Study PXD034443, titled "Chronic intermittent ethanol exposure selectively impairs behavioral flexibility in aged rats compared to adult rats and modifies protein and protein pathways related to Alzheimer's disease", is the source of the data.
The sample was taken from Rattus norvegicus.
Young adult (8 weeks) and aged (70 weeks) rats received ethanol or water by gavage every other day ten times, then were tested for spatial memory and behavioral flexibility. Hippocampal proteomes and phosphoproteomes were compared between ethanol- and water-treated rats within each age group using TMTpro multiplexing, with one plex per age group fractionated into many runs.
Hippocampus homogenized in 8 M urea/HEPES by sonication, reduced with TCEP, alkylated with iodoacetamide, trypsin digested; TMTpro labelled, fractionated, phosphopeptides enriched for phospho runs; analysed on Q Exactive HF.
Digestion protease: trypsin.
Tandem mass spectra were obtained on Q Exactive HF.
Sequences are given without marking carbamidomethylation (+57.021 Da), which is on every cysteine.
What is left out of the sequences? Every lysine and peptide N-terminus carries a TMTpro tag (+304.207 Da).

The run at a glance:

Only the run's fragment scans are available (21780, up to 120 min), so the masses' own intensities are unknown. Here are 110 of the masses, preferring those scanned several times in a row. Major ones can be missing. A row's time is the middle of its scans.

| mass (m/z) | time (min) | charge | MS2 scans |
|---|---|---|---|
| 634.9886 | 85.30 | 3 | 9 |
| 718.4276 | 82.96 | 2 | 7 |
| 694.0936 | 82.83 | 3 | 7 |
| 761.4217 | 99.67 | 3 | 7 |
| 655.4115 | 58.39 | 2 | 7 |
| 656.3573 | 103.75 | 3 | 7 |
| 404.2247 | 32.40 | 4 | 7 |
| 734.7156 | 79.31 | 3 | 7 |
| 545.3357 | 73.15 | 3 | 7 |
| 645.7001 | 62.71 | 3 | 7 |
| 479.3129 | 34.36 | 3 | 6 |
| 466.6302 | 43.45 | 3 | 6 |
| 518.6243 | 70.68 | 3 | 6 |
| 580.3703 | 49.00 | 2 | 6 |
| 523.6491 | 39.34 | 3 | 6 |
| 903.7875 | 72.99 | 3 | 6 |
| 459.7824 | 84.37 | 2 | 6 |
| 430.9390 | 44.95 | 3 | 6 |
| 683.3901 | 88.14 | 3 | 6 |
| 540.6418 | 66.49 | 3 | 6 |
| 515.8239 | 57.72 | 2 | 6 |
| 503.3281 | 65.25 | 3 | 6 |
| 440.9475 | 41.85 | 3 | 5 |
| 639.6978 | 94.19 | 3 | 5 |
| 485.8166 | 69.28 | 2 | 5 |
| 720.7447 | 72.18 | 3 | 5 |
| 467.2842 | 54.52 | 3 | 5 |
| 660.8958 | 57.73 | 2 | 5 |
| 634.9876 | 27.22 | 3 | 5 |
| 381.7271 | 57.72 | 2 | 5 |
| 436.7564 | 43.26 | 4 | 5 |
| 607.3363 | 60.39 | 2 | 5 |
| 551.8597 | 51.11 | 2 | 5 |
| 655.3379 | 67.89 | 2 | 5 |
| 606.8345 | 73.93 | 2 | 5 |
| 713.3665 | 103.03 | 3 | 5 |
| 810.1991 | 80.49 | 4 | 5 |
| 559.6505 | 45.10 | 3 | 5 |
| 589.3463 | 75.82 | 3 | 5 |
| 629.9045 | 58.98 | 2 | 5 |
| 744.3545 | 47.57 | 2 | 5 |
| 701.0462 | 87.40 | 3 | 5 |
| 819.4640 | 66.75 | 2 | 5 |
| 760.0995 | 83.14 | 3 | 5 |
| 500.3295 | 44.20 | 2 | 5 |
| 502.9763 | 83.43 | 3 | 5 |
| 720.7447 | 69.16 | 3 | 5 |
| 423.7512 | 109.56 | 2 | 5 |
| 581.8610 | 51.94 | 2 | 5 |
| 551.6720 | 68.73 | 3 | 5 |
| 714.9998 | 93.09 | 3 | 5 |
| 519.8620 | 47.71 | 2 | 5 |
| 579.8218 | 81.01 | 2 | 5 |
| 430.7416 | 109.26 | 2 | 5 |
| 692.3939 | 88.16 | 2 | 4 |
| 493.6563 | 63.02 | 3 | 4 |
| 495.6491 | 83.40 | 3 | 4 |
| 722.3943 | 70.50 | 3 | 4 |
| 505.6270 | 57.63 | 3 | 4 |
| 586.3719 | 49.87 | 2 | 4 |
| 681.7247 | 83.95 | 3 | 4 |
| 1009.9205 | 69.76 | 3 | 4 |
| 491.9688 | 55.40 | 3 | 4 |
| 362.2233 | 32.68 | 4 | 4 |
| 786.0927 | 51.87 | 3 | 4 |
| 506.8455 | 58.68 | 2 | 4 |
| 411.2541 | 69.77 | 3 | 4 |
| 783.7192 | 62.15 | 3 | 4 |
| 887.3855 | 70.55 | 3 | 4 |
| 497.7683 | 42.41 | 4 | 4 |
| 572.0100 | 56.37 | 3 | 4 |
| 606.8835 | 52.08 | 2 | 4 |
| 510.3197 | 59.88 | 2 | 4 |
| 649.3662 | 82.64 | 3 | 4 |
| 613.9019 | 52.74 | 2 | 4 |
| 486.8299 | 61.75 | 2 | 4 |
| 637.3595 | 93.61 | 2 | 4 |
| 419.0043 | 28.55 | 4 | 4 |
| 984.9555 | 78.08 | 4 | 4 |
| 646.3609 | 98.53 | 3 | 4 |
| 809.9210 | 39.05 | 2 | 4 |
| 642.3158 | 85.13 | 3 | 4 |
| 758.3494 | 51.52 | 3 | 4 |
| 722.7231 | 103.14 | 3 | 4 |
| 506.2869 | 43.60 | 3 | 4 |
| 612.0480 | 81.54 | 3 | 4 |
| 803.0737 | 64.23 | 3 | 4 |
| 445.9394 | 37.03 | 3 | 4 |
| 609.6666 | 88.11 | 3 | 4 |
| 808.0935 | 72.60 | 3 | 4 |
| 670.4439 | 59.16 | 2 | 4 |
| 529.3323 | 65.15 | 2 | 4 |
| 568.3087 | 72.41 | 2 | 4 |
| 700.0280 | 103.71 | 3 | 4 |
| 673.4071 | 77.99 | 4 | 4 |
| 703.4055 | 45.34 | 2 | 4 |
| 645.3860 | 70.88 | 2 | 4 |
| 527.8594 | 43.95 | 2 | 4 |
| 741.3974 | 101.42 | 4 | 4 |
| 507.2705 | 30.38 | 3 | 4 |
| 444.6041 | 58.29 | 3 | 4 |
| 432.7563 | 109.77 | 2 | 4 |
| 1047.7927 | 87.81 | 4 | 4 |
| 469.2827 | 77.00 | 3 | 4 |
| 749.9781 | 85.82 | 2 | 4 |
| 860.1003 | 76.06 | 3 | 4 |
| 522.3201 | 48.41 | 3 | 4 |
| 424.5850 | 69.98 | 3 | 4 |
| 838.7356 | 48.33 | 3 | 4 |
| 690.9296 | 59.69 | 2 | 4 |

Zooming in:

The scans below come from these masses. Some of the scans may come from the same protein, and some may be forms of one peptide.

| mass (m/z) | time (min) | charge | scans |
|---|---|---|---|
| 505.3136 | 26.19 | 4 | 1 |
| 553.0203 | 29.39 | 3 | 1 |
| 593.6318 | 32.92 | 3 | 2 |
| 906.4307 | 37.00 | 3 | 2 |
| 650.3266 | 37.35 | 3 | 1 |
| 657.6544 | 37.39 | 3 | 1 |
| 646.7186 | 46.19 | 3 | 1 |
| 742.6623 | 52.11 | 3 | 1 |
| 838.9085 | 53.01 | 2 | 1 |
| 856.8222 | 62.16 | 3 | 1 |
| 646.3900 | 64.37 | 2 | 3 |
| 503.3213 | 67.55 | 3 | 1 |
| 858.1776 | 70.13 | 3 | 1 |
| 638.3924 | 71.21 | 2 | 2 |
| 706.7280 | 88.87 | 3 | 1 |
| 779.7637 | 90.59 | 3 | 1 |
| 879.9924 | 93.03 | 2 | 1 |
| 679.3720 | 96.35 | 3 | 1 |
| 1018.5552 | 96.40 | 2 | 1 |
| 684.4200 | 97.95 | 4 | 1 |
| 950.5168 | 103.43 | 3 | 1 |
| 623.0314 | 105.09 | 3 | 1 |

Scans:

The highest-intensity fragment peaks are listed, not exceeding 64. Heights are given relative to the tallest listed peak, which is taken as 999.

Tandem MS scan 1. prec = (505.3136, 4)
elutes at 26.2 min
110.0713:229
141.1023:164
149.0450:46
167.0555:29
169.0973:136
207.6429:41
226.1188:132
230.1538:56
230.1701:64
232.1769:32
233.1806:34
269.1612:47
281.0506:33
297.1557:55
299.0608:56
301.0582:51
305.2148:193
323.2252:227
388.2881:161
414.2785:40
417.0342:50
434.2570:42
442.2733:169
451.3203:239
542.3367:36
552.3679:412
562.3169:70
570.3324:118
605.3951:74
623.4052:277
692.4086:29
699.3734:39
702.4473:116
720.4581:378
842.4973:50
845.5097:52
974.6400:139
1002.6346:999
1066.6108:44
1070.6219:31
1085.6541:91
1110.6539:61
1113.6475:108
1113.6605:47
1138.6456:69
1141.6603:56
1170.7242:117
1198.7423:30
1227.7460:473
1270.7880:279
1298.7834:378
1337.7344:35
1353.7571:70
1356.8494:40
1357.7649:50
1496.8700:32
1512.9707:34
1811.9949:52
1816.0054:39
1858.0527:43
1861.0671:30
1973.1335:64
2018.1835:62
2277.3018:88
Interpretation: HQKPAGAPATK
Assignment confidence: 0.99
Labelled peaks: 110.0713: immonium H, 141.1023: int PA-28, 169.0973: int PA, 226.1188: int PAG, 297.1557: int PAGA, 305.2148: whole tag, 414.2785: a1, 442.2733: b1, 451.3203: y1, 542.3367: a2, 552.3679: y2, 570.3324: b2, 605.3951: y3-18, 623.4052: y3, 702.4473: y4-18, 720.4581: y4, 974.6400: a3, 1002.6346: b3, 1170.7242: b5, 1227.7460: b6, 1270.7880: a7, 1298.7834: b7

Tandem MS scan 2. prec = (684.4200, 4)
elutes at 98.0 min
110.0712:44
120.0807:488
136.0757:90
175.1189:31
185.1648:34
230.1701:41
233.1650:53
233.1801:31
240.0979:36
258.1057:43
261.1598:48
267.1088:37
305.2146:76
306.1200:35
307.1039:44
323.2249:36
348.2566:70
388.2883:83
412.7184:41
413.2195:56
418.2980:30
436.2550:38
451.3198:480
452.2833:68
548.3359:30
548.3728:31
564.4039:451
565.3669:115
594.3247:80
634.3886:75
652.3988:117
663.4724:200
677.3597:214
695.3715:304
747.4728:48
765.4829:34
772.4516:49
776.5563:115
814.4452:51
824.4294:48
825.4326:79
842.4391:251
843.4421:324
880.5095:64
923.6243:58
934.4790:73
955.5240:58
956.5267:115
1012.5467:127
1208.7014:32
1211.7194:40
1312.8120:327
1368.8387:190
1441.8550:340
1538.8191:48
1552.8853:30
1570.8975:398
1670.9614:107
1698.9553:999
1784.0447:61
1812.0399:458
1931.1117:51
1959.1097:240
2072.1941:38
Interpretation: FISLDKEEQIFLVLK
Assignment confidence: 0.99
Labelled peaks: 120.0807: immonium F, 233.1650: int IF-28, 261.1598: int IF, 305.2146: whole tag, 451.3198: y1, 452.2833: b1, 548.3359: int DK, 564.4039: y2, 565.3669: b2, 634.3886: b3-18, 652.3988: b3, 663.4724: y3, 747.4728: b4-18, 765.4829: b4, 776.5563: y4, 880.5095: b5, 923.6243: y5, 1312.8120: b6, 1441.8550: b7, 1552.8853: b8-18, 1570.8975: b8, 1670.9614: a9, 1698.9553: b9, 1784.0447: a10, 1812.0399: b10, 1931.1117: a11, 1959.1097: b11, 2072.1941: b12

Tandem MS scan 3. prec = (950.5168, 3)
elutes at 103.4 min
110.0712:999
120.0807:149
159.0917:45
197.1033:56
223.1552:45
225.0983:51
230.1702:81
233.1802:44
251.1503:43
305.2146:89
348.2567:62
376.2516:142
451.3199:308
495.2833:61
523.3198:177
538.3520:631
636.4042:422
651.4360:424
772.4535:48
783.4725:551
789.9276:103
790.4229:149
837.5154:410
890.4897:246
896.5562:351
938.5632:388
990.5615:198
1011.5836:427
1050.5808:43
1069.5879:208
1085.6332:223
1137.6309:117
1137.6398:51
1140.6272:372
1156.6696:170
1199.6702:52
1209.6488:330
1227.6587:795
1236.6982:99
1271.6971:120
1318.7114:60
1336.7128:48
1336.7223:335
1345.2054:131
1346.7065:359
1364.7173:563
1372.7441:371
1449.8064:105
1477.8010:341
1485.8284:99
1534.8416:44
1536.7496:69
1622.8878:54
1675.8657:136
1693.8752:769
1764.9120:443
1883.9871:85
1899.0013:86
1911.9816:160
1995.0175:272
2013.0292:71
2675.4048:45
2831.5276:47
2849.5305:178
Interpretation: AFIFIDESHITDAFTWLSK
Assignment confidence: 0.99
Labelled peaks: 110.0712: immonium H, 120.0807: immonium F, 159.0917: immonium W, 197.1033: int SH-28, 223.1552: int HI-28, 225.0983: int SH, 251.1503: int HI, 305.2146: whole tag, 348.2567: a1, 376.2516: b1, 451.3199: y1, 523.3198: b2, 538.3520: y2, 636.4042: b3, 651.4360: y3, 783.4725: b4, 789.9276: b11(2+), 790.4229: b11(2+) isotope, 837.5154: y4, 896.5562: b5, 938.5632: y5, 1011.5836: b6, 1085.6332: y6, 1140.6272: b7, 1156.6696: y7, 1199.6702: a8, 1209.6488: b8-18, 1227.6587: b8, 1271.6971: y8, 1336.7223: a9, 1346.7065: b9-18, 1364.7173: b9, 1372.7441: y9, 1449.8064: a10, 1477.8010: b10, 1485.8284: y10, 1622.8878: y11, 1675.8657: b12-18, 1693.8752: b12, 1764.9120: b13, 1883.9871: a14, 1911.9816: b14, 1995.0175: b15-18, 2013.0292: b15, 2849.5305: parent

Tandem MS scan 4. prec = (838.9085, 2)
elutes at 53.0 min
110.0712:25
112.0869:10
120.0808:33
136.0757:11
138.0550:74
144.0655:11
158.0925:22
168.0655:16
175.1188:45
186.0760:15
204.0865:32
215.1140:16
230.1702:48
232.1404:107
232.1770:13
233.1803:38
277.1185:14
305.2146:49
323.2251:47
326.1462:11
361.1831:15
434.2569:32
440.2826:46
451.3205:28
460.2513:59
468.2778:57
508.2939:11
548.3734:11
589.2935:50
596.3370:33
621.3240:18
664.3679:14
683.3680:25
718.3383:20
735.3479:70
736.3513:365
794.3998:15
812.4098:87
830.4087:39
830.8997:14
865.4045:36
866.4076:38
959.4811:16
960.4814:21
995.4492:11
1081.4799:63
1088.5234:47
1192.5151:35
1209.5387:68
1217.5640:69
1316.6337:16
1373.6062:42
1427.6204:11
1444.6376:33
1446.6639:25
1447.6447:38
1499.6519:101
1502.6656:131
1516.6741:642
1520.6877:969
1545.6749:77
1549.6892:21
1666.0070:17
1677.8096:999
Interpretation: YQSEFEEVEGR
Assignment confidence: 0.99
Labelled peaks: 112.0869: immonium R-17, 120.0808: immonium F, 136.0757: immonium Y, 158.0925: y1-17, 175.1188: y1, 215.1140: y2-17, 232.1404: y2, 305.2146: whole tag, 361.1831: y3, 440.2826: a1, 460.2513: y4, 468.2778: b1, 589.2935: y5, 596.3370: b2, 683.3680: b3, 718.3383: y6, 794.3998: b4-18, 812.4098: b4, 865.4045: y7, 866.4076: y7 isotope, 959.4811: b5, 1081.4799: y9, 1088.5234: b6, 1192.5151: y10-17, 1209.5387: y10, 1217.5640: b7, 1316.6337: b8

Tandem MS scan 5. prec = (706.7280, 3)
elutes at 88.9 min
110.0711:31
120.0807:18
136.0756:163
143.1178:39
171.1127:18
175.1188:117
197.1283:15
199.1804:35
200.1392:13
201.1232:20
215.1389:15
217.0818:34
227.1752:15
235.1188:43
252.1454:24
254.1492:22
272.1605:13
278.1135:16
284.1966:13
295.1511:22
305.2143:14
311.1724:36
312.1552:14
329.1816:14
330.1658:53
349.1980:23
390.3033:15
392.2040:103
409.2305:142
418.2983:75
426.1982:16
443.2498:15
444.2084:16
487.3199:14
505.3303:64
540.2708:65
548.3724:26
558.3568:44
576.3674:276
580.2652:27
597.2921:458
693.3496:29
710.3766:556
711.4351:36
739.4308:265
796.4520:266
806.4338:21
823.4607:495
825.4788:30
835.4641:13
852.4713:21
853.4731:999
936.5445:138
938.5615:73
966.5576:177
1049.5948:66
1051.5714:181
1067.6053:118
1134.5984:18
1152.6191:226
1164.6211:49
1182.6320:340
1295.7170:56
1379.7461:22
Interpretation: LSAYGGITDIIIGMPHR
Assignment confidence: 0.99
Labelled peaks: 110.0711: immonium H, 136.0756: immonium Y, 143.1178: int GI-28, 171.1127: int GI, 175.1188: y1, 197.1283: int IT-18, 199.1804: int II-28, 215.1389: int IT, 217.0818: int TD, 227.1752: int II, 235.1188: int PH, 254.1492: int GIT-18, 272.1605: int GIT, 278.1135: int YGG, 284.1966: int IIG, 295.1511: y2-17, 305.2143: whole tag, 312.1552: int ITD-18, 329.1816: int GGIT, 330.1658: int ITD, 390.3033: a1, 392.2040: y3-17, 409.2305: y3, 418.2983: b1, 443.2498: int ITDI, 487.3199: b2-18, 505.3303: b2, 540.2708: y4, 548.3724: a3, 558.3568: b3-18, 576.3674: b3, 580.2652: y5-17, 597.2921: y5, 693.3496: y6-17, 710.3766: y6, 711.4351: a4, 739.4308: b4, 796.4520: b5, 806.4338: y7-17, 823.4607: y7, 825.4788: a6, 835.4641: b6-18, 853.4731: b6, 936.5445: y8, 938.5615: a7, 966.5576: b7, 1049.5948: b8-18, 1051.5714: y9, 1067.6053: b8, 1134.5984: y10-18, 1152.6191: y10, 1164.6211: b9-18, 1182.6320: b9, 1295.7170: b10, 1379.7461: y13

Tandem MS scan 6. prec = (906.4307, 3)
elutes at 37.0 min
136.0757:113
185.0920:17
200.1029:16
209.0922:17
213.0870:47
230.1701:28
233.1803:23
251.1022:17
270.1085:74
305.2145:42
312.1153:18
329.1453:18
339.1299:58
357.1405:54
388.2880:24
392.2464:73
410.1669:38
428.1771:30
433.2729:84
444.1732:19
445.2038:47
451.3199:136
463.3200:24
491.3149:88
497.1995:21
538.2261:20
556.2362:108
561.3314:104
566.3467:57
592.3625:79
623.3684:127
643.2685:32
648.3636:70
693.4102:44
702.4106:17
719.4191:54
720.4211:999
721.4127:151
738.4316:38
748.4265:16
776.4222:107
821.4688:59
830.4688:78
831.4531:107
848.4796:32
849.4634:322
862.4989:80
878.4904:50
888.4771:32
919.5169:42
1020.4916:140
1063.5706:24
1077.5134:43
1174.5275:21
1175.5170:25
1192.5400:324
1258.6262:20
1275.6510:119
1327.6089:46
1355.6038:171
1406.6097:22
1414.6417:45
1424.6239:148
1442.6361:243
Interpretation: QQSQEDGDYSPN(deam)GSAQPGDK
Assignment confidence: 0.95
Labelled peaks: 136.0757: immonium Y, 185.0920: int SP, 200.1029: int AQ, 213.0870: int PN(deam), 251.1022: int YS, 270.1085: int PN(deam)G, 305.2145: whole tag, 357.1405: int SPN(deam)G, 428.1771: int PN(deam)GSA, 433.2729: b1, 451.3199: y1, 556.2362: int PN(deam)GSAQ, 561.3314: b2, 566.3467: y2, 623.3684: y3, 648.3636: b3, 702.4106: y4-18, 720.4211: y4, 748.4265: a4, 776.4222: b4, 830.4688: y5-18, 831.4531: y5-17, 848.4796: y5, 919.5169: y6, 1020.4916: b6, 1063.5706: y8, 1077.5134: b7, 1174.5275: b8-18, 1175.5170: b8-17, 1192.5400: b8, 1258.6262: y10-17, 1275.6510: y10, 1327.6089: a9, 1355.6038: b9, 1414.6417: a10, 1424.6239: b10-18, 1442.6361: b10

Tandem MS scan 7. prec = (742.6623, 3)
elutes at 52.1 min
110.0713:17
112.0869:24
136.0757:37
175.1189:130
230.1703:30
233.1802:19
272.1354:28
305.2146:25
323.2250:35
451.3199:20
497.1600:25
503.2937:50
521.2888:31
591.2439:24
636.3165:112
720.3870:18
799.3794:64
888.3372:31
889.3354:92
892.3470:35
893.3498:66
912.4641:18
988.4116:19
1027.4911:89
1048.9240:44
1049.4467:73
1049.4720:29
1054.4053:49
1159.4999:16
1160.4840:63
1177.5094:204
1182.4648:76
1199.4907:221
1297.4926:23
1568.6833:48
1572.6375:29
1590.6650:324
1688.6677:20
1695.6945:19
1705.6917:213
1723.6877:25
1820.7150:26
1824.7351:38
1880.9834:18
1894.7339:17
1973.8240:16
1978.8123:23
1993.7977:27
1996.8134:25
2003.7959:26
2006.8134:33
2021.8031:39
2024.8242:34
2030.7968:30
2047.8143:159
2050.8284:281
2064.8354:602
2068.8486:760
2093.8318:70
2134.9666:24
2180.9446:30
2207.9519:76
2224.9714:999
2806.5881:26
Interpretation: TDDYLDQPCCETINR + a sodium ion in place of a proton (+21.982 Da) (site open)
Assignment confidence: 0.90
Labelled peaks: 112.0869: immonium R-17, 136.0757: immonium Y, 175.1189: y1, 272.1354: y2-17, 305.2146: whole tag, 503.2937: y4, 521.2888: b2, 636.3165: b3, 799.3794: b4, 912.4641: b5, 1049.4467: y8, 1049.4720: b6, 1297.4926: y10-17, 1590.6650: y12, 1688.6677: y13-17, 1695.6945: a11, 1705.6917: y13, 1723.6877: b11, 1820.7150: y14, 1824.7351: b12

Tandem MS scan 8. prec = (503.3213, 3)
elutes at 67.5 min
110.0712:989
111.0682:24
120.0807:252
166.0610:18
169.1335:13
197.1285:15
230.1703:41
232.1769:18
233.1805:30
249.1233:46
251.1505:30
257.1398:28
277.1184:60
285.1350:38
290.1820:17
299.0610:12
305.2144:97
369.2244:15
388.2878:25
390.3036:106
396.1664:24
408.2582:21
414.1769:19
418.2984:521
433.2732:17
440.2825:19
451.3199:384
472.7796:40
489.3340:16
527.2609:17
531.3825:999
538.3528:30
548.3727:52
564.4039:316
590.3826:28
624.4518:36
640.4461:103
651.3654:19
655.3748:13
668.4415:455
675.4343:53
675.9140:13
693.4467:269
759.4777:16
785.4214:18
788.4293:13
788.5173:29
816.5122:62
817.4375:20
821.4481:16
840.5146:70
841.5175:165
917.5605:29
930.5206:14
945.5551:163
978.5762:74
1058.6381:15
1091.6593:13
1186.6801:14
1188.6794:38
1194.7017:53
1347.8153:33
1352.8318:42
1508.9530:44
Interpretation: IIHFEIK
Assignment confidence: 0.99
Labelled peaks: 110.0712: immonium H, 120.0807: immonium F, 249.1233: int FE-28, 251.1505: int IH, 257.1398: int HF-28, 277.1184: int FE, 285.1350: int HF, 305.2144: whole tag, 390.3036: a1, 396.1664: int HFE-18, 408.2582: b4(2+), 414.1769: int HFE, 418.2984: b1, 451.3199: y1, 472.7796: b5(2+), 527.2609: int IHFE, 531.3825: b2, 564.4039: y2, 640.4461: a3, 668.4415: b3, 675.4343: y3-18, 693.4467: y3, 840.5146: y4

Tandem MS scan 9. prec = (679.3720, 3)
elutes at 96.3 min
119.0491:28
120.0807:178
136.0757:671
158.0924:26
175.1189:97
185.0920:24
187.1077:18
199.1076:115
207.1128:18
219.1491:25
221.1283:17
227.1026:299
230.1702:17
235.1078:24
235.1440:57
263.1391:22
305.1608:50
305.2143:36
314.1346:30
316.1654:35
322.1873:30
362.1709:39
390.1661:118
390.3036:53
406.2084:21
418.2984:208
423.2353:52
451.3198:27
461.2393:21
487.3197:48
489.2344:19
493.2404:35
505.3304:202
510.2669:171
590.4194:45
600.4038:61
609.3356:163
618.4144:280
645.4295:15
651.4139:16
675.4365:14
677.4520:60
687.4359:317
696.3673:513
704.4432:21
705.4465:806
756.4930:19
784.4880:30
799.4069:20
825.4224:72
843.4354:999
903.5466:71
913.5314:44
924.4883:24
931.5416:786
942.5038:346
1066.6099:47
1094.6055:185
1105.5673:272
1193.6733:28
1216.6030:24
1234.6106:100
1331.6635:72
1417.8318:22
Interpretation: ISLSPEYVFSVSTFR
Assignment confidence: 0.99
Labelled peaks: 120.0807: immonium F, 136.0757: immonium Y, 158.0924: y1-17, 175.1189: y1, 185.0920: int SP, 187.1077: int SV, 199.1076: int PE-28, 207.1128: int FS-28, 227.1026: int PE, 235.1078: int FS, 235.1440: int YV-28, 263.1391: int YV, 305.1608: y2-17, 305.2143: whole tag, 314.1346: int SPE, 322.1873: y2, 390.1661: int PEY, 390.3036: a1, 406.2084: y3-17, 418.2984: b1, 423.2353: y3, 487.3197: b2-18, 489.2344: int PEYV, 493.2404: y4-17, 505.3304: b2, 510.2669: y4, 590.4194: a3, 600.4038: b3-18, 609.3356: y5, 618.4144: b3, 677.4520: a4, 687.4359: b4-18, 696.3673: y6, 705.4465: b4, 784.4880: b5-18, 825.4224: y7-18, 843.4354: y7, 903.5466: a6, 913.5314: b6-18, 924.4883: y8-18, 931.5416: b6, 942.5038: y8, 1066.6099: a7, 1094.6055: b7, 1105.5673: y9, 1193.6733: b8, 1216.6030: y10-18, 1234.6106: y10, 1331.6635: y11

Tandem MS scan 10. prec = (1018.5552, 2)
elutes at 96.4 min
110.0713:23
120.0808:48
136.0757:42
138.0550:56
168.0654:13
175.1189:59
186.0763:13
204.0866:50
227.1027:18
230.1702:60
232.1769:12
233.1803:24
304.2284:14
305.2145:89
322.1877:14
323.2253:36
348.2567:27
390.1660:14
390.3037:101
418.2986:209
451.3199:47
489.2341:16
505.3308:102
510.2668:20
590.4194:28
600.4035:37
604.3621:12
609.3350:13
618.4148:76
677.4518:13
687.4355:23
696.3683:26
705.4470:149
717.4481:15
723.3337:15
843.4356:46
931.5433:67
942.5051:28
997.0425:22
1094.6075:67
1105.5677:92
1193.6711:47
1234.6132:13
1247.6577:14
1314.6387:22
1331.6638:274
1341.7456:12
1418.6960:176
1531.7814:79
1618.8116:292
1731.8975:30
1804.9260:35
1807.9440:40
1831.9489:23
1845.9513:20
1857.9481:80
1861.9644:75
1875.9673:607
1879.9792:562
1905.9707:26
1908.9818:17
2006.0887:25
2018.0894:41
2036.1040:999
Same neutral mass as scan 9, at another charge and at about the same time. Shared peaks include that scan's y4, y5, y6, y7, y8, y9, y10 and y11.
Interpretation: ISLSPEYVFSVSTFR
Assignment confidence: 0.99
Labelled peaks: 120.0808: immonium F, 136.0757: immonium Y, 175.1189: y1, 227.1027: int PE, 305.2145: whole tag, 322.1877: y2, 390.1660: int PEY, 390.3037: a1, 418.2986: b1, 489.2341: int PEYV, 505.3308: b2, 510.2668: y4, 590.4194: a3, 600.4035: b3-18, 609.3350: y5, 618.4148: b3, 677.4518: a4, 687.4355: b4-18, 696.3683: y6, 705.4470: b4, 723.3337: int PEYVFS, 843.4356: y7, 931.5433: b6, 942.5051: y8, 1094.6075: b7, 1105.5677: y9, 1193.6711: b8, 1234.6132: y10, 1314.6387: y11-17, 1331.6638: y11, 1418.6960: y12, 1531.7814: y13, 1618.8116: y14, 2036.1040: parent

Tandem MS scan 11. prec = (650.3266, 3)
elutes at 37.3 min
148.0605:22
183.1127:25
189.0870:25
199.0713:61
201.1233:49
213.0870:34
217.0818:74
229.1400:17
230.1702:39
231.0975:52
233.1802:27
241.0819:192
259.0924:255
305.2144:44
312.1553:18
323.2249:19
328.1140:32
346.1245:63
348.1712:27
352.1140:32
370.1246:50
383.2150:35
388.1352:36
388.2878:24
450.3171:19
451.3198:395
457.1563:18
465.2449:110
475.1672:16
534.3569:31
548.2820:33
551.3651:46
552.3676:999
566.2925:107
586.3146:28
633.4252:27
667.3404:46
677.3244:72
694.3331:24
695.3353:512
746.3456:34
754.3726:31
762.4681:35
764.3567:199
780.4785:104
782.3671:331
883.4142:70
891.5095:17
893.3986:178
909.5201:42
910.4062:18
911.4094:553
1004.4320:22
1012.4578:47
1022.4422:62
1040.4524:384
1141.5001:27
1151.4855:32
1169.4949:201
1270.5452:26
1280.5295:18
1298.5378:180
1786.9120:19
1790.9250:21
Interpretation: CTESEEEEVTK
Assignment confidence: 0.99
Labelled peaks: 183.1127: int VT-18, 189.0870: int ES-28, 199.0713: int ES-18, 201.1233: int VT, 213.0870: int TE-18, 217.0818: int ES, 231.0975: int TE, 241.0819: int EE-18, 259.0924: int EE, 305.2144: whole tag, 328.1140: int ESE-18, 346.1245: int ESE, 370.1246: int EEE-18, 388.1352: int EEE, 451.3198: y1, 465.2449: b1, 475.1672: int ESEE, 534.3569: y2-18, 548.2820: b2-18, 552.3676: y2, 566.2925: b2, 633.4252: y3-18, 667.3404: a3, 677.3244: b3-18, 695.3353: b3, 754.3726: a4, 762.4681: y4-18, 764.3567: b4-18, 780.4785: y4, 782.3671: b4, 883.4142: a5, 891.5095: y5-18, 893.3986: b5-18, 909.5201: y5, 911.4094: b5, 1012.4578: a6, 1022.4422: b6-18, 1040.4524: b6, 1141.5001: a7, 1151.4855: b7-18, 1169.4949: b7, 1270.5452: a8, 1280.5295: b8-18, 1298.5378: b8

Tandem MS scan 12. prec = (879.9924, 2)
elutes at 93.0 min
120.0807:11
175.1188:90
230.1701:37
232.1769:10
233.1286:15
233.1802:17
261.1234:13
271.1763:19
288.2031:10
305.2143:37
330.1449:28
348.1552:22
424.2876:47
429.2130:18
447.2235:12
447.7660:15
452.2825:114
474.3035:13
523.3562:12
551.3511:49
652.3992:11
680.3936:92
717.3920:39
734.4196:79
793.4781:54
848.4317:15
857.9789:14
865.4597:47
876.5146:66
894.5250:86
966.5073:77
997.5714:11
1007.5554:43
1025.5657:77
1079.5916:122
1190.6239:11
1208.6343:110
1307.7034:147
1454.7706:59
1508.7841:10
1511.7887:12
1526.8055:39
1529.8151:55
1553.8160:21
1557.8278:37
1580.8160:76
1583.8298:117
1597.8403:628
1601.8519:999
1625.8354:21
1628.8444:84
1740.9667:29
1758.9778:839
Interpretation: FVELTMPYSVIR
Assignment confidence: 0.99
Labelled peaks: 120.0807: immonium F, 175.1188: y1, 271.1763: y2-17, 288.2031: y2, 305.2143: whole tag, 330.1449: int PYS-18, 348.1552: int PYS, 424.2876: a1, 447.2235: int PYSV, 452.2825: b1, 474.3035: y4, 523.3562: a2, 551.3511: b2, 652.3992: a3, 680.3936: b3, 717.3920: y6-17, 734.4196: y6, 793.4781: b4, 848.4317: y7-17, 865.4597: y7, 876.5146: b5-18, 894.5250: b5, 966.5073: y8, 997.5714: a6, 1007.5554: b6-18, 1025.5657: b6, 1079.5916: y9, 1190.6239: y10-18, 1208.6343: y10, 1307.7034: y11, 1758.9778: parent

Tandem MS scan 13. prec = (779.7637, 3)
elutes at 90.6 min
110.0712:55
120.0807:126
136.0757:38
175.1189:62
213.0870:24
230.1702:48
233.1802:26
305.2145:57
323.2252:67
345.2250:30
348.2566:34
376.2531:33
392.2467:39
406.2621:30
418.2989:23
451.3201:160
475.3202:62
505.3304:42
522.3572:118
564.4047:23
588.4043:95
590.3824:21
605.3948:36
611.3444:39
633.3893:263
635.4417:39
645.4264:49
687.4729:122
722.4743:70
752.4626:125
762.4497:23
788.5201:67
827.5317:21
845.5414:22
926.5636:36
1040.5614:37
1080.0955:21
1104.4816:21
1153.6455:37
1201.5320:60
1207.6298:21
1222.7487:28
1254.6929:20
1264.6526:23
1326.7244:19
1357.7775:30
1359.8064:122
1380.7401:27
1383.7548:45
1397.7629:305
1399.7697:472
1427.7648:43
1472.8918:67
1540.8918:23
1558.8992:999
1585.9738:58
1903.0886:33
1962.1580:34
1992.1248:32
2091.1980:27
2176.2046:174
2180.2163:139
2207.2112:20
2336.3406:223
Interpretation: AVLVTGCDSGFGFSLAK
Assignment confidence: 0.99
Labelled peaks: 120.0807: immonium F, 305.2145: whole tag, 348.2566: a1, 376.2531: b1, 451.3201: y1, 475.3202: b2, 505.3304: y2-17, 522.3572: y2, 588.4043: b3, 635.4417: y3, 687.4729: b4, 722.4743: y4, 788.5201: b5, 827.5317: b6-18, 845.5414: b6, 926.5636: y6, 1207.6298: b9, 1264.6526: b10

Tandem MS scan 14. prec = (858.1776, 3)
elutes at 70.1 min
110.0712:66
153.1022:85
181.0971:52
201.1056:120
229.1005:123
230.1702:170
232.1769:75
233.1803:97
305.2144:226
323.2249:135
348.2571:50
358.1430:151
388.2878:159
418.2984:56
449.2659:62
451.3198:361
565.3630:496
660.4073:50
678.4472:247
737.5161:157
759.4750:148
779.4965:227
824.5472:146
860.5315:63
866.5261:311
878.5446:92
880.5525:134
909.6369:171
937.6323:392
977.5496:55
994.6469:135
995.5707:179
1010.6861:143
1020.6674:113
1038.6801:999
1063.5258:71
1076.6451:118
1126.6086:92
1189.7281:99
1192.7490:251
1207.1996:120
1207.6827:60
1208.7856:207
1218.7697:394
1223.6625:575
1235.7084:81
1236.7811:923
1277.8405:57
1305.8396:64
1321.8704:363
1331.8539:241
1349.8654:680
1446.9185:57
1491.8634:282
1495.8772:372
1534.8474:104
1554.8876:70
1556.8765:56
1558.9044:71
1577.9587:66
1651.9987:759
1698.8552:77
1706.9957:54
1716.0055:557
Interpretation: KSLTPTLPMESTLNK
Assignment confidence: 0.99
Labelled peaks: 201.1056: int PM-28, 229.1005: int PM, 305.2144: whole tag, 358.1430: int PME, 451.3198: y1, 565.3630: y2, 678.4472: y3, 737.5161: b1, 779.4965: y4, 824.5472: b2, 866.5261: y5, 909.6369: a3, 937.6323: b3, 977.5496: y6-18, 995.5707: y6, 1010.6861: a4, 1020.6674: b4-18, 1038.6801: b4, 1126.6086: y7, 1208.7856: a6, 1218.7697: b6-18, 1223.6625: y8, 1236.7811: b6, 1321.8704: a7, 1331.8539: b7-18, 1349.8654: b7, 1446.9185: b8, 1534.8474: y11, 1577.9587: b9, 1706.9957: b10

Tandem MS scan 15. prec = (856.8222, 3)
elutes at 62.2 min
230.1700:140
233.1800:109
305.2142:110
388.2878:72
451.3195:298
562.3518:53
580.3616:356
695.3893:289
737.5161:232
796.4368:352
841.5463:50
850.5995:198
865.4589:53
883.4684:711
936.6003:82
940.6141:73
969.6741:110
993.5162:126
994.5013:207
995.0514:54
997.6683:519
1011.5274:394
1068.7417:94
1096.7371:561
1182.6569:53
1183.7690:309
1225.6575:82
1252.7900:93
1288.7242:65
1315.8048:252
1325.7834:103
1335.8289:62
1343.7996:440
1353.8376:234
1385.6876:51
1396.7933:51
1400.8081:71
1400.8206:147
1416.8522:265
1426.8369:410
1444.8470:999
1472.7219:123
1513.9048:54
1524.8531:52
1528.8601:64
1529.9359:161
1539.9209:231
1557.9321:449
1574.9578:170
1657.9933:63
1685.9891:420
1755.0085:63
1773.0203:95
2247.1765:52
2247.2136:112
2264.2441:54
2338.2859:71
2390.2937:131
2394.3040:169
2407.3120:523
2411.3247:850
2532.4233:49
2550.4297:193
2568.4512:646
Interpretation: KLFVSCTIQSTDEK
Assignment confidence: 0.99
Labelled peaks: 305.2142: whole tag, 451.3195: y1, 562.3518: y2-18, 580.3616: y2, 695.3893: y3, 737.5161: b1, 796.4368: y4, 850.5995: b2, 865.4589: y5-18, 883.4684: y5, 969.6741: a3, 993.5162: y6-18, 994.5013: y6-17, 995.0514: b12(2+), 997.6683: b3, 1011.5274: y6, 1068.7417: a4, 1096.7371: b4, 1183.7690: b5, 1225.6575: y8, 1315.8048: a6, 1325.7834: b6-18, 1343.7996: b6, 1385.6876: y9, 1416.8522: a7, 1426.8369: b7-18, 1444.8470: b7, 1472.7219: y10, 1529.9359: a8, 1539.9209: b8-18, 1557.9321: b8, 1657.9933: a9, 1685.9891: b9, 1755.0085: b10-18, 1773.0203: b10, 2568.4512: parent

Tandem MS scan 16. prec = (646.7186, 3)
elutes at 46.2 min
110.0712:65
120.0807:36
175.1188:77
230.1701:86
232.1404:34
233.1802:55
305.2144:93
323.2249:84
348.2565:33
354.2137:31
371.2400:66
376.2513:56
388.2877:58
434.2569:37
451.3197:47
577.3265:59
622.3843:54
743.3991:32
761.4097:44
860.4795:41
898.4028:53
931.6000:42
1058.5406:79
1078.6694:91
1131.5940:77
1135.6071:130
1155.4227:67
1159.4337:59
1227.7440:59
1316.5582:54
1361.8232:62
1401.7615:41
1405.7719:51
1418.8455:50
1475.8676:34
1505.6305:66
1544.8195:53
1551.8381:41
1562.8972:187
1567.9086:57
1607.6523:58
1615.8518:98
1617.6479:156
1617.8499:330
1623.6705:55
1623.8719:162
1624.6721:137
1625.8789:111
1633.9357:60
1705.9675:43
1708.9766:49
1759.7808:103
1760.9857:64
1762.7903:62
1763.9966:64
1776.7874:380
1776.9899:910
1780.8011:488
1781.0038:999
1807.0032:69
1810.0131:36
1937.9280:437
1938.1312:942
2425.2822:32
Interpretation: ASGGPSVFQKPVR
Assignment confidence: 0.90
Labelled peaks: 120.0807: immonium F, 175.1188: y1, 305.2144: whole tag, 348.2565: a1, 354.2137: y3-17, 371.2400: y3, 376.2513: b1, 577.3265: b4, 743.3991: b6-18, 761.4097: b6, 860.4795: b7, 931.6000: y5, 1078.6694: y6, 1135.6071: b9, 1361.8232: y9, 1418.8455: y10, 1475.8676: y11, 1562.8972: y12, 1567.9086: b10, 1938.1312: parent

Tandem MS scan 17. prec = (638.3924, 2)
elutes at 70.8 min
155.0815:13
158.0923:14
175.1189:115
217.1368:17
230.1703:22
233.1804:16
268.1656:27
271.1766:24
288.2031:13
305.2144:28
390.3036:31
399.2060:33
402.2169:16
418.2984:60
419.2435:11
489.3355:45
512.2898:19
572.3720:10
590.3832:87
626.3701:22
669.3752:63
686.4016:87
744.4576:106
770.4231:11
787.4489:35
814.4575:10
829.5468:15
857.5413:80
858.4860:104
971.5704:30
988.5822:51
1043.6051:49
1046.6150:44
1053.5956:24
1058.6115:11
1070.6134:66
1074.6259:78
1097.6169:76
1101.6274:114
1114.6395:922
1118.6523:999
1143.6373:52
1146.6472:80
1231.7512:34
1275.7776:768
Interpretation: LATPGLMIR
Assignment confidence: 0.99
Labelled peaks: 158.0923: y1-17, 175.1189: y1, 268.1656: int PGL, 271.1766: y2-17, 288.2031: y2, 305.2144: whole tag, 390.3036: a1, 399.2060: int PGLM, 402.2169: y3-17, 418.2984: b1, 419.2435: y3, 489.3355: b2, 512.2898: int PGLMI, 572.3720: b3-18, 590.3832: b3, 669.3752: y6-17, 686.4016: y6, 744.4576: b5, 770.4231: y7-17, 787.4489: y7, 829.5468: a6, 857.5413: b6, 858.4860: y8, 988.5822: b7, 1275.7776: parent

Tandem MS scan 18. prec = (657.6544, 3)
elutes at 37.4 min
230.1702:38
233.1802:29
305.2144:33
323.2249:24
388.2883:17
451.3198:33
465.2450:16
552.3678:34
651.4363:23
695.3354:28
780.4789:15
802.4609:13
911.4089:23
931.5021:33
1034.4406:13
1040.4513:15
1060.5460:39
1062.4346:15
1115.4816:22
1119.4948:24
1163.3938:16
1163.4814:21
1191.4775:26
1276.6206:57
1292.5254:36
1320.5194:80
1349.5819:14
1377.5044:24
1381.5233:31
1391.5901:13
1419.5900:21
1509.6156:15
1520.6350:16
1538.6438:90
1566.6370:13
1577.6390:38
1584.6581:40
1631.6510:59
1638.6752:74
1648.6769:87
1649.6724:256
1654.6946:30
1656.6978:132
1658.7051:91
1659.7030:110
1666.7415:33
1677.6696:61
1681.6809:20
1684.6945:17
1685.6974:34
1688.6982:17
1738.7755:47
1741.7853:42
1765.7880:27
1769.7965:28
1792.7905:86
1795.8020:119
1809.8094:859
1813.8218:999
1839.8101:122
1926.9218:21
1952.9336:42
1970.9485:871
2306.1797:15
Interpretation: CTESEEEEVTK with a sodium ion in place of a proton (+21.982 Da) (unlocalised)
Assignment confidence: 0.40
Labelled peaks: 305.2144: whole tag, 451.3198: y1, 465.2450: b1, 552.3678: y2, 651.4363: y3, 695.3354: b3, 780.4789: y4, 911.4089: b5, 931.5021: y5, 1040.4513: b6, 1060.5460: y6, 1163.4814: a7, 1191.4775: b7, 1276.6206: y8, 1292.5254: a8, 1320.5194: b8, 1391.5901: a9, 1419.5900: b9, 1520.6350: b10, 1970.9485: parent

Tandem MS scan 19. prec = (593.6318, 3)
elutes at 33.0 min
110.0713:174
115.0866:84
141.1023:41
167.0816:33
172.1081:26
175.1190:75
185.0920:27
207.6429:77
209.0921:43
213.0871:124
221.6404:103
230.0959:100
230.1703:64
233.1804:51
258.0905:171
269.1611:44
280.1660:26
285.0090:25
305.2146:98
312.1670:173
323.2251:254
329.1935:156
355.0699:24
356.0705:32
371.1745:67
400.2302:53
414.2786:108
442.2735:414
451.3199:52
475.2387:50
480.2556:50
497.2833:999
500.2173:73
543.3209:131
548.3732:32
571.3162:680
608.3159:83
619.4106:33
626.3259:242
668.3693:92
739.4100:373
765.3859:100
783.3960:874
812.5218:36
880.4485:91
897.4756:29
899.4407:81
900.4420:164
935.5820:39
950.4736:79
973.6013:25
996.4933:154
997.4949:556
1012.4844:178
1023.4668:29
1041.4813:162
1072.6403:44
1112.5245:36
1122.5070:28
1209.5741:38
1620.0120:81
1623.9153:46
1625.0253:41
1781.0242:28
Interpretation: HEPDPCLEPAPGR
Assignment confidence: 0.99
Labelled peaks: 110.0713: immonium H, 175.1190: y1, 185.0920: int PD-28, 213.0871: int PD, 221.6404: b1(2+), 230.0959: int PC-28, 258.0905: int PC, 305.2146: whole tag, 312.1670: y3-17, 329.1935: y3, 371.1745: int PCL, 400.2302: y4, 414.2786: a1, 442.2735: b1, 480.2556: y5-17, 497.2833: y5, 500.2173: int PCLE, 543.3209: a2, 571.3162: b2, 608.3159: y6-18, 626.3259: y6, 668.3693: b3, 739.4100: y7, 765.3859: b4-18, 783.3960: b4, 880.4485: b5, 899.4407: y8, 996.4933: y9

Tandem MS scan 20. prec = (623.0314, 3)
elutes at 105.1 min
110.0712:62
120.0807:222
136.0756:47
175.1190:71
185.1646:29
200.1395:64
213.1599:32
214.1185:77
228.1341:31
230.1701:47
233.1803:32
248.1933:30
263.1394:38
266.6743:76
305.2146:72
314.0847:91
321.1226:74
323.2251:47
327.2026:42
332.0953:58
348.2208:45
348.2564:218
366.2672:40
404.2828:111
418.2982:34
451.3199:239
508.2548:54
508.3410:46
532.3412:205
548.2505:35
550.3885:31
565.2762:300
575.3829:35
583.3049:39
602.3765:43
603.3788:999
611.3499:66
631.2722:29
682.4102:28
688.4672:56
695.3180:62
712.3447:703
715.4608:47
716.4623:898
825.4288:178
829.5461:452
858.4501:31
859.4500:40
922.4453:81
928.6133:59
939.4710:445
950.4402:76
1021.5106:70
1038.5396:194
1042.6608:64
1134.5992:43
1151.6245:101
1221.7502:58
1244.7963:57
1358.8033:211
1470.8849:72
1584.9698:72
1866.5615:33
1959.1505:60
Interpretation: VQAILVNIFGGIM(diox)R
Assignment confidence: 0.90
Labelled peaks: 120.0807: immonium F, 175.1190: y1, 185.1646: int LV-28, 200.1395: int NI-28, 213.1599: int LV, 214.1185: int VN, 228.1341: int NI, 305.2146: whole tag, 321.1226: y2-17, 327.2026: int LVN, 404.2828: b1, 508.2548: y4, 532.3412: b2, 548.2505: y5-17, 565.2762: y5, 575.3829: a3, 603.3788: b3, 688.4672: a4, 695.3180: y6-17, 712.3447: y6, 716.4623: b4, 825.4288: y7, 829.5461: b5, 922.4453: y8-17, 928.6133: b6, 939.4710: y8, 1021.5106: y9-17, 1038.5396: y9, 1042.6608: b7, 1134.5992: y10-17, 1151.6245: y10

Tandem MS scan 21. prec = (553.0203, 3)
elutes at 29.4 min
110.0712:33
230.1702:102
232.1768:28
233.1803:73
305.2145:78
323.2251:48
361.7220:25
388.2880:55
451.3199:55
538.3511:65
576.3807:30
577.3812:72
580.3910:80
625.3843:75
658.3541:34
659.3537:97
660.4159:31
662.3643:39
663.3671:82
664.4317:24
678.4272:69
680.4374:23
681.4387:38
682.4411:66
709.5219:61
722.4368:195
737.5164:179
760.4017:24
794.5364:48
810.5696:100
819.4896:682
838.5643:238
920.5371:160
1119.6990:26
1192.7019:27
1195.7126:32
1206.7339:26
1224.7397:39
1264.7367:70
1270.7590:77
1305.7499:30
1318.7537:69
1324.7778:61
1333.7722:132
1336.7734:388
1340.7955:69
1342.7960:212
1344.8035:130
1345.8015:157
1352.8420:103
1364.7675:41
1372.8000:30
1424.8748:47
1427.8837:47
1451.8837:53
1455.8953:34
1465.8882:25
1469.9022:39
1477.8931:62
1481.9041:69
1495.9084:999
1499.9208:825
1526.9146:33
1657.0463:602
Interpretation: KTPPSSK
Assignment confidence: 0.99
Labelled peaks: 305.2145: whole tag, 361.7220: y4(2+), 451.3199: y1, 538.3511: y2, 625.3843: y3, 709.5219: a1, 722.4368: y4, 737.5164: b1, 810.5696: a2, 819.4896: y5, 838.5643: b2, 920.5371: y6, 1119.6990: b5, 1206.7339: b6, 1657.0463: parent

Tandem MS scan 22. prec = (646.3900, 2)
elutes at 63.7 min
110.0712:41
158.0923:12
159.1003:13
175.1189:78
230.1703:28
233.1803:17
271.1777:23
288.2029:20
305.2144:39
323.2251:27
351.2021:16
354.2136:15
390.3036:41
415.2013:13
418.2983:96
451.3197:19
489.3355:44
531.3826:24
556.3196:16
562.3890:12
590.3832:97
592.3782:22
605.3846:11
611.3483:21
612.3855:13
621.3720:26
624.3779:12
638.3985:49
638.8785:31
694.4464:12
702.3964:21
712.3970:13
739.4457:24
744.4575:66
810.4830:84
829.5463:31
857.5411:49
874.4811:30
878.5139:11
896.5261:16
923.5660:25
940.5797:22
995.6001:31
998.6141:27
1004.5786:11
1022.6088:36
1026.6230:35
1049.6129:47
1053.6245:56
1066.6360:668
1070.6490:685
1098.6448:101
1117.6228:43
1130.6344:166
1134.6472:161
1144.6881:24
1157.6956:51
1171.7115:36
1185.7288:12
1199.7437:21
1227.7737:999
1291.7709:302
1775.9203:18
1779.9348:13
Relative to scan 17, the neutral mass is about 16.00 Da heavier. Shared peaks include that scan's b1, b2, b3, b5, b6, y1 and y2. Moved by the same mass: that scan's b7 to 1004.5786, y6 to 702.3964, y8 to 874.4811.
Interpretation: LATPGLM(ox)IR
Assignment confidence: 0.90
Labelled peaks: 158.0923: y1-17, 175.1189: y1, 271.1777: y2-17, 288.2029: y2, 305.2144: whole tag, 390.3036: a1, 418.2983: b1, 489.3355: b2, 562.3890: a3, 590.3832: b3, 638.3985: y6-64, 702.3964: y6, 739.4457: y7-64, 744.4575: b5, 810.4830: y8-64, 829.5463: a6, 857.5411: b6, 874.4811: y8, 940.5797: b7-64, 1004.5786: b7, 1291.7709: parent

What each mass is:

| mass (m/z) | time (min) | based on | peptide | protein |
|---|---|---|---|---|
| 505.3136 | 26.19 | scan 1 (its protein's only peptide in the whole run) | HQKPAGAPATK | Srp72 (rests on one peptide) |
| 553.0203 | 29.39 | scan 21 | KTPPSSK | Ap3b2 |
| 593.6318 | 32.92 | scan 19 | HEPDPCLEPAPGR | Brsk1 |
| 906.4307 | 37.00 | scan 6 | QQSQEDGDYSPN(deam)GSAQPGDK | Dhtkd1 |
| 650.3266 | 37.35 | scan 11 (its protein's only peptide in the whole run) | CTESEEEEVTK | Usp14 (rests on one peptide) |
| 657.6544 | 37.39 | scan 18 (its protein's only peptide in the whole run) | CTESEEEEVTK and a sodium ion in place of a proton (+21.982 Da), position not fixed by the fragments (only a guess) | Usp14, if the peptide is right (rests on one peptide) |
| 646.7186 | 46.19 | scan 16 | ASGGPSVFQKPVR | Brsk1 |
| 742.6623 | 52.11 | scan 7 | TDDYLDQPCCETINR and a sodium ion in place of a proton (+21.982 Da), position not fixed by the fragments | Gdi2 |
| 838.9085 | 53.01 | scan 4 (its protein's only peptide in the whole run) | YQSEFEEVEGR | Dmd (rests on one peptide) |
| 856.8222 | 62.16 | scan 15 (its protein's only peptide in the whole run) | KLFVSCTIQSTDEK | Them4 (rests on one peptide) |
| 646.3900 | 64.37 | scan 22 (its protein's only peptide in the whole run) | LATPGLM(ox)IR | Atp1b2 (rests on one peptide) |
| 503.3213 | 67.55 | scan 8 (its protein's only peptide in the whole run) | IIHFEIK | Ntng1 (rests on one peptide) |
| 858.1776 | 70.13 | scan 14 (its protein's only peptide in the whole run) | KSLTPTLPMESTLNK | Cast (rests on one peptide) |
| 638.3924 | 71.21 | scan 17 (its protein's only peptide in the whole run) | LATPGLMIR | Atp1b2 (rests on one peptide) |
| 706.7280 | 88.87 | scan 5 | LSAYGGITDIIIGMPHR | Dhtkd1 |
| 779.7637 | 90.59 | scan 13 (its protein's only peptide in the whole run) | AVLVTGCDSGFGFSLAK | Bdh1 (rests on one peptide) |
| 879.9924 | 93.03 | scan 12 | FVELTMPYSVIR | A1i3 (or a close relative) |
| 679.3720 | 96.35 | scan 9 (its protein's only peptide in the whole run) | ISLSPEYVFSVSTFR | Col6a3 (rests on one peptide) |
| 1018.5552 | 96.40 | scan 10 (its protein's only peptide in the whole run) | ISLSPEYVFSVSTFR | Col6a3 (rests on one peptide) |
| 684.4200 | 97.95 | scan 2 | FISLDKEEQIFLVLK | Brsk1 |
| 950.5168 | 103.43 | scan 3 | AFIFIDESHITDAFTWLSK | A1i3 (or a close relative) |
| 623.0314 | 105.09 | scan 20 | VQAILVNIFGGIM(diox)R | Sucla2 |

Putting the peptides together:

- Scans 2, 16 and 19: 3 peptides of Serine/threonine-protein kinase BRSK1 (Brsk1, B2DD29). These scans cover residues 290-302, 599-613 and 650-662 of its 778 residues.
- Scans 3 and 12: 2 peptides of Alpha-1-inhibitor 3 (A1i3, P14046). These scans cover residues 796-807 and 1057-1075 of its 1477 residues. Each could also come from a close relative.
- Scans 5 and 6: 2 peptides of 2-oxoadipate dehydrogenase complex component E1 (Dhtkd1, Q4KLP0). These scans cover residues 208-224 and 305-324 of its 920 residues.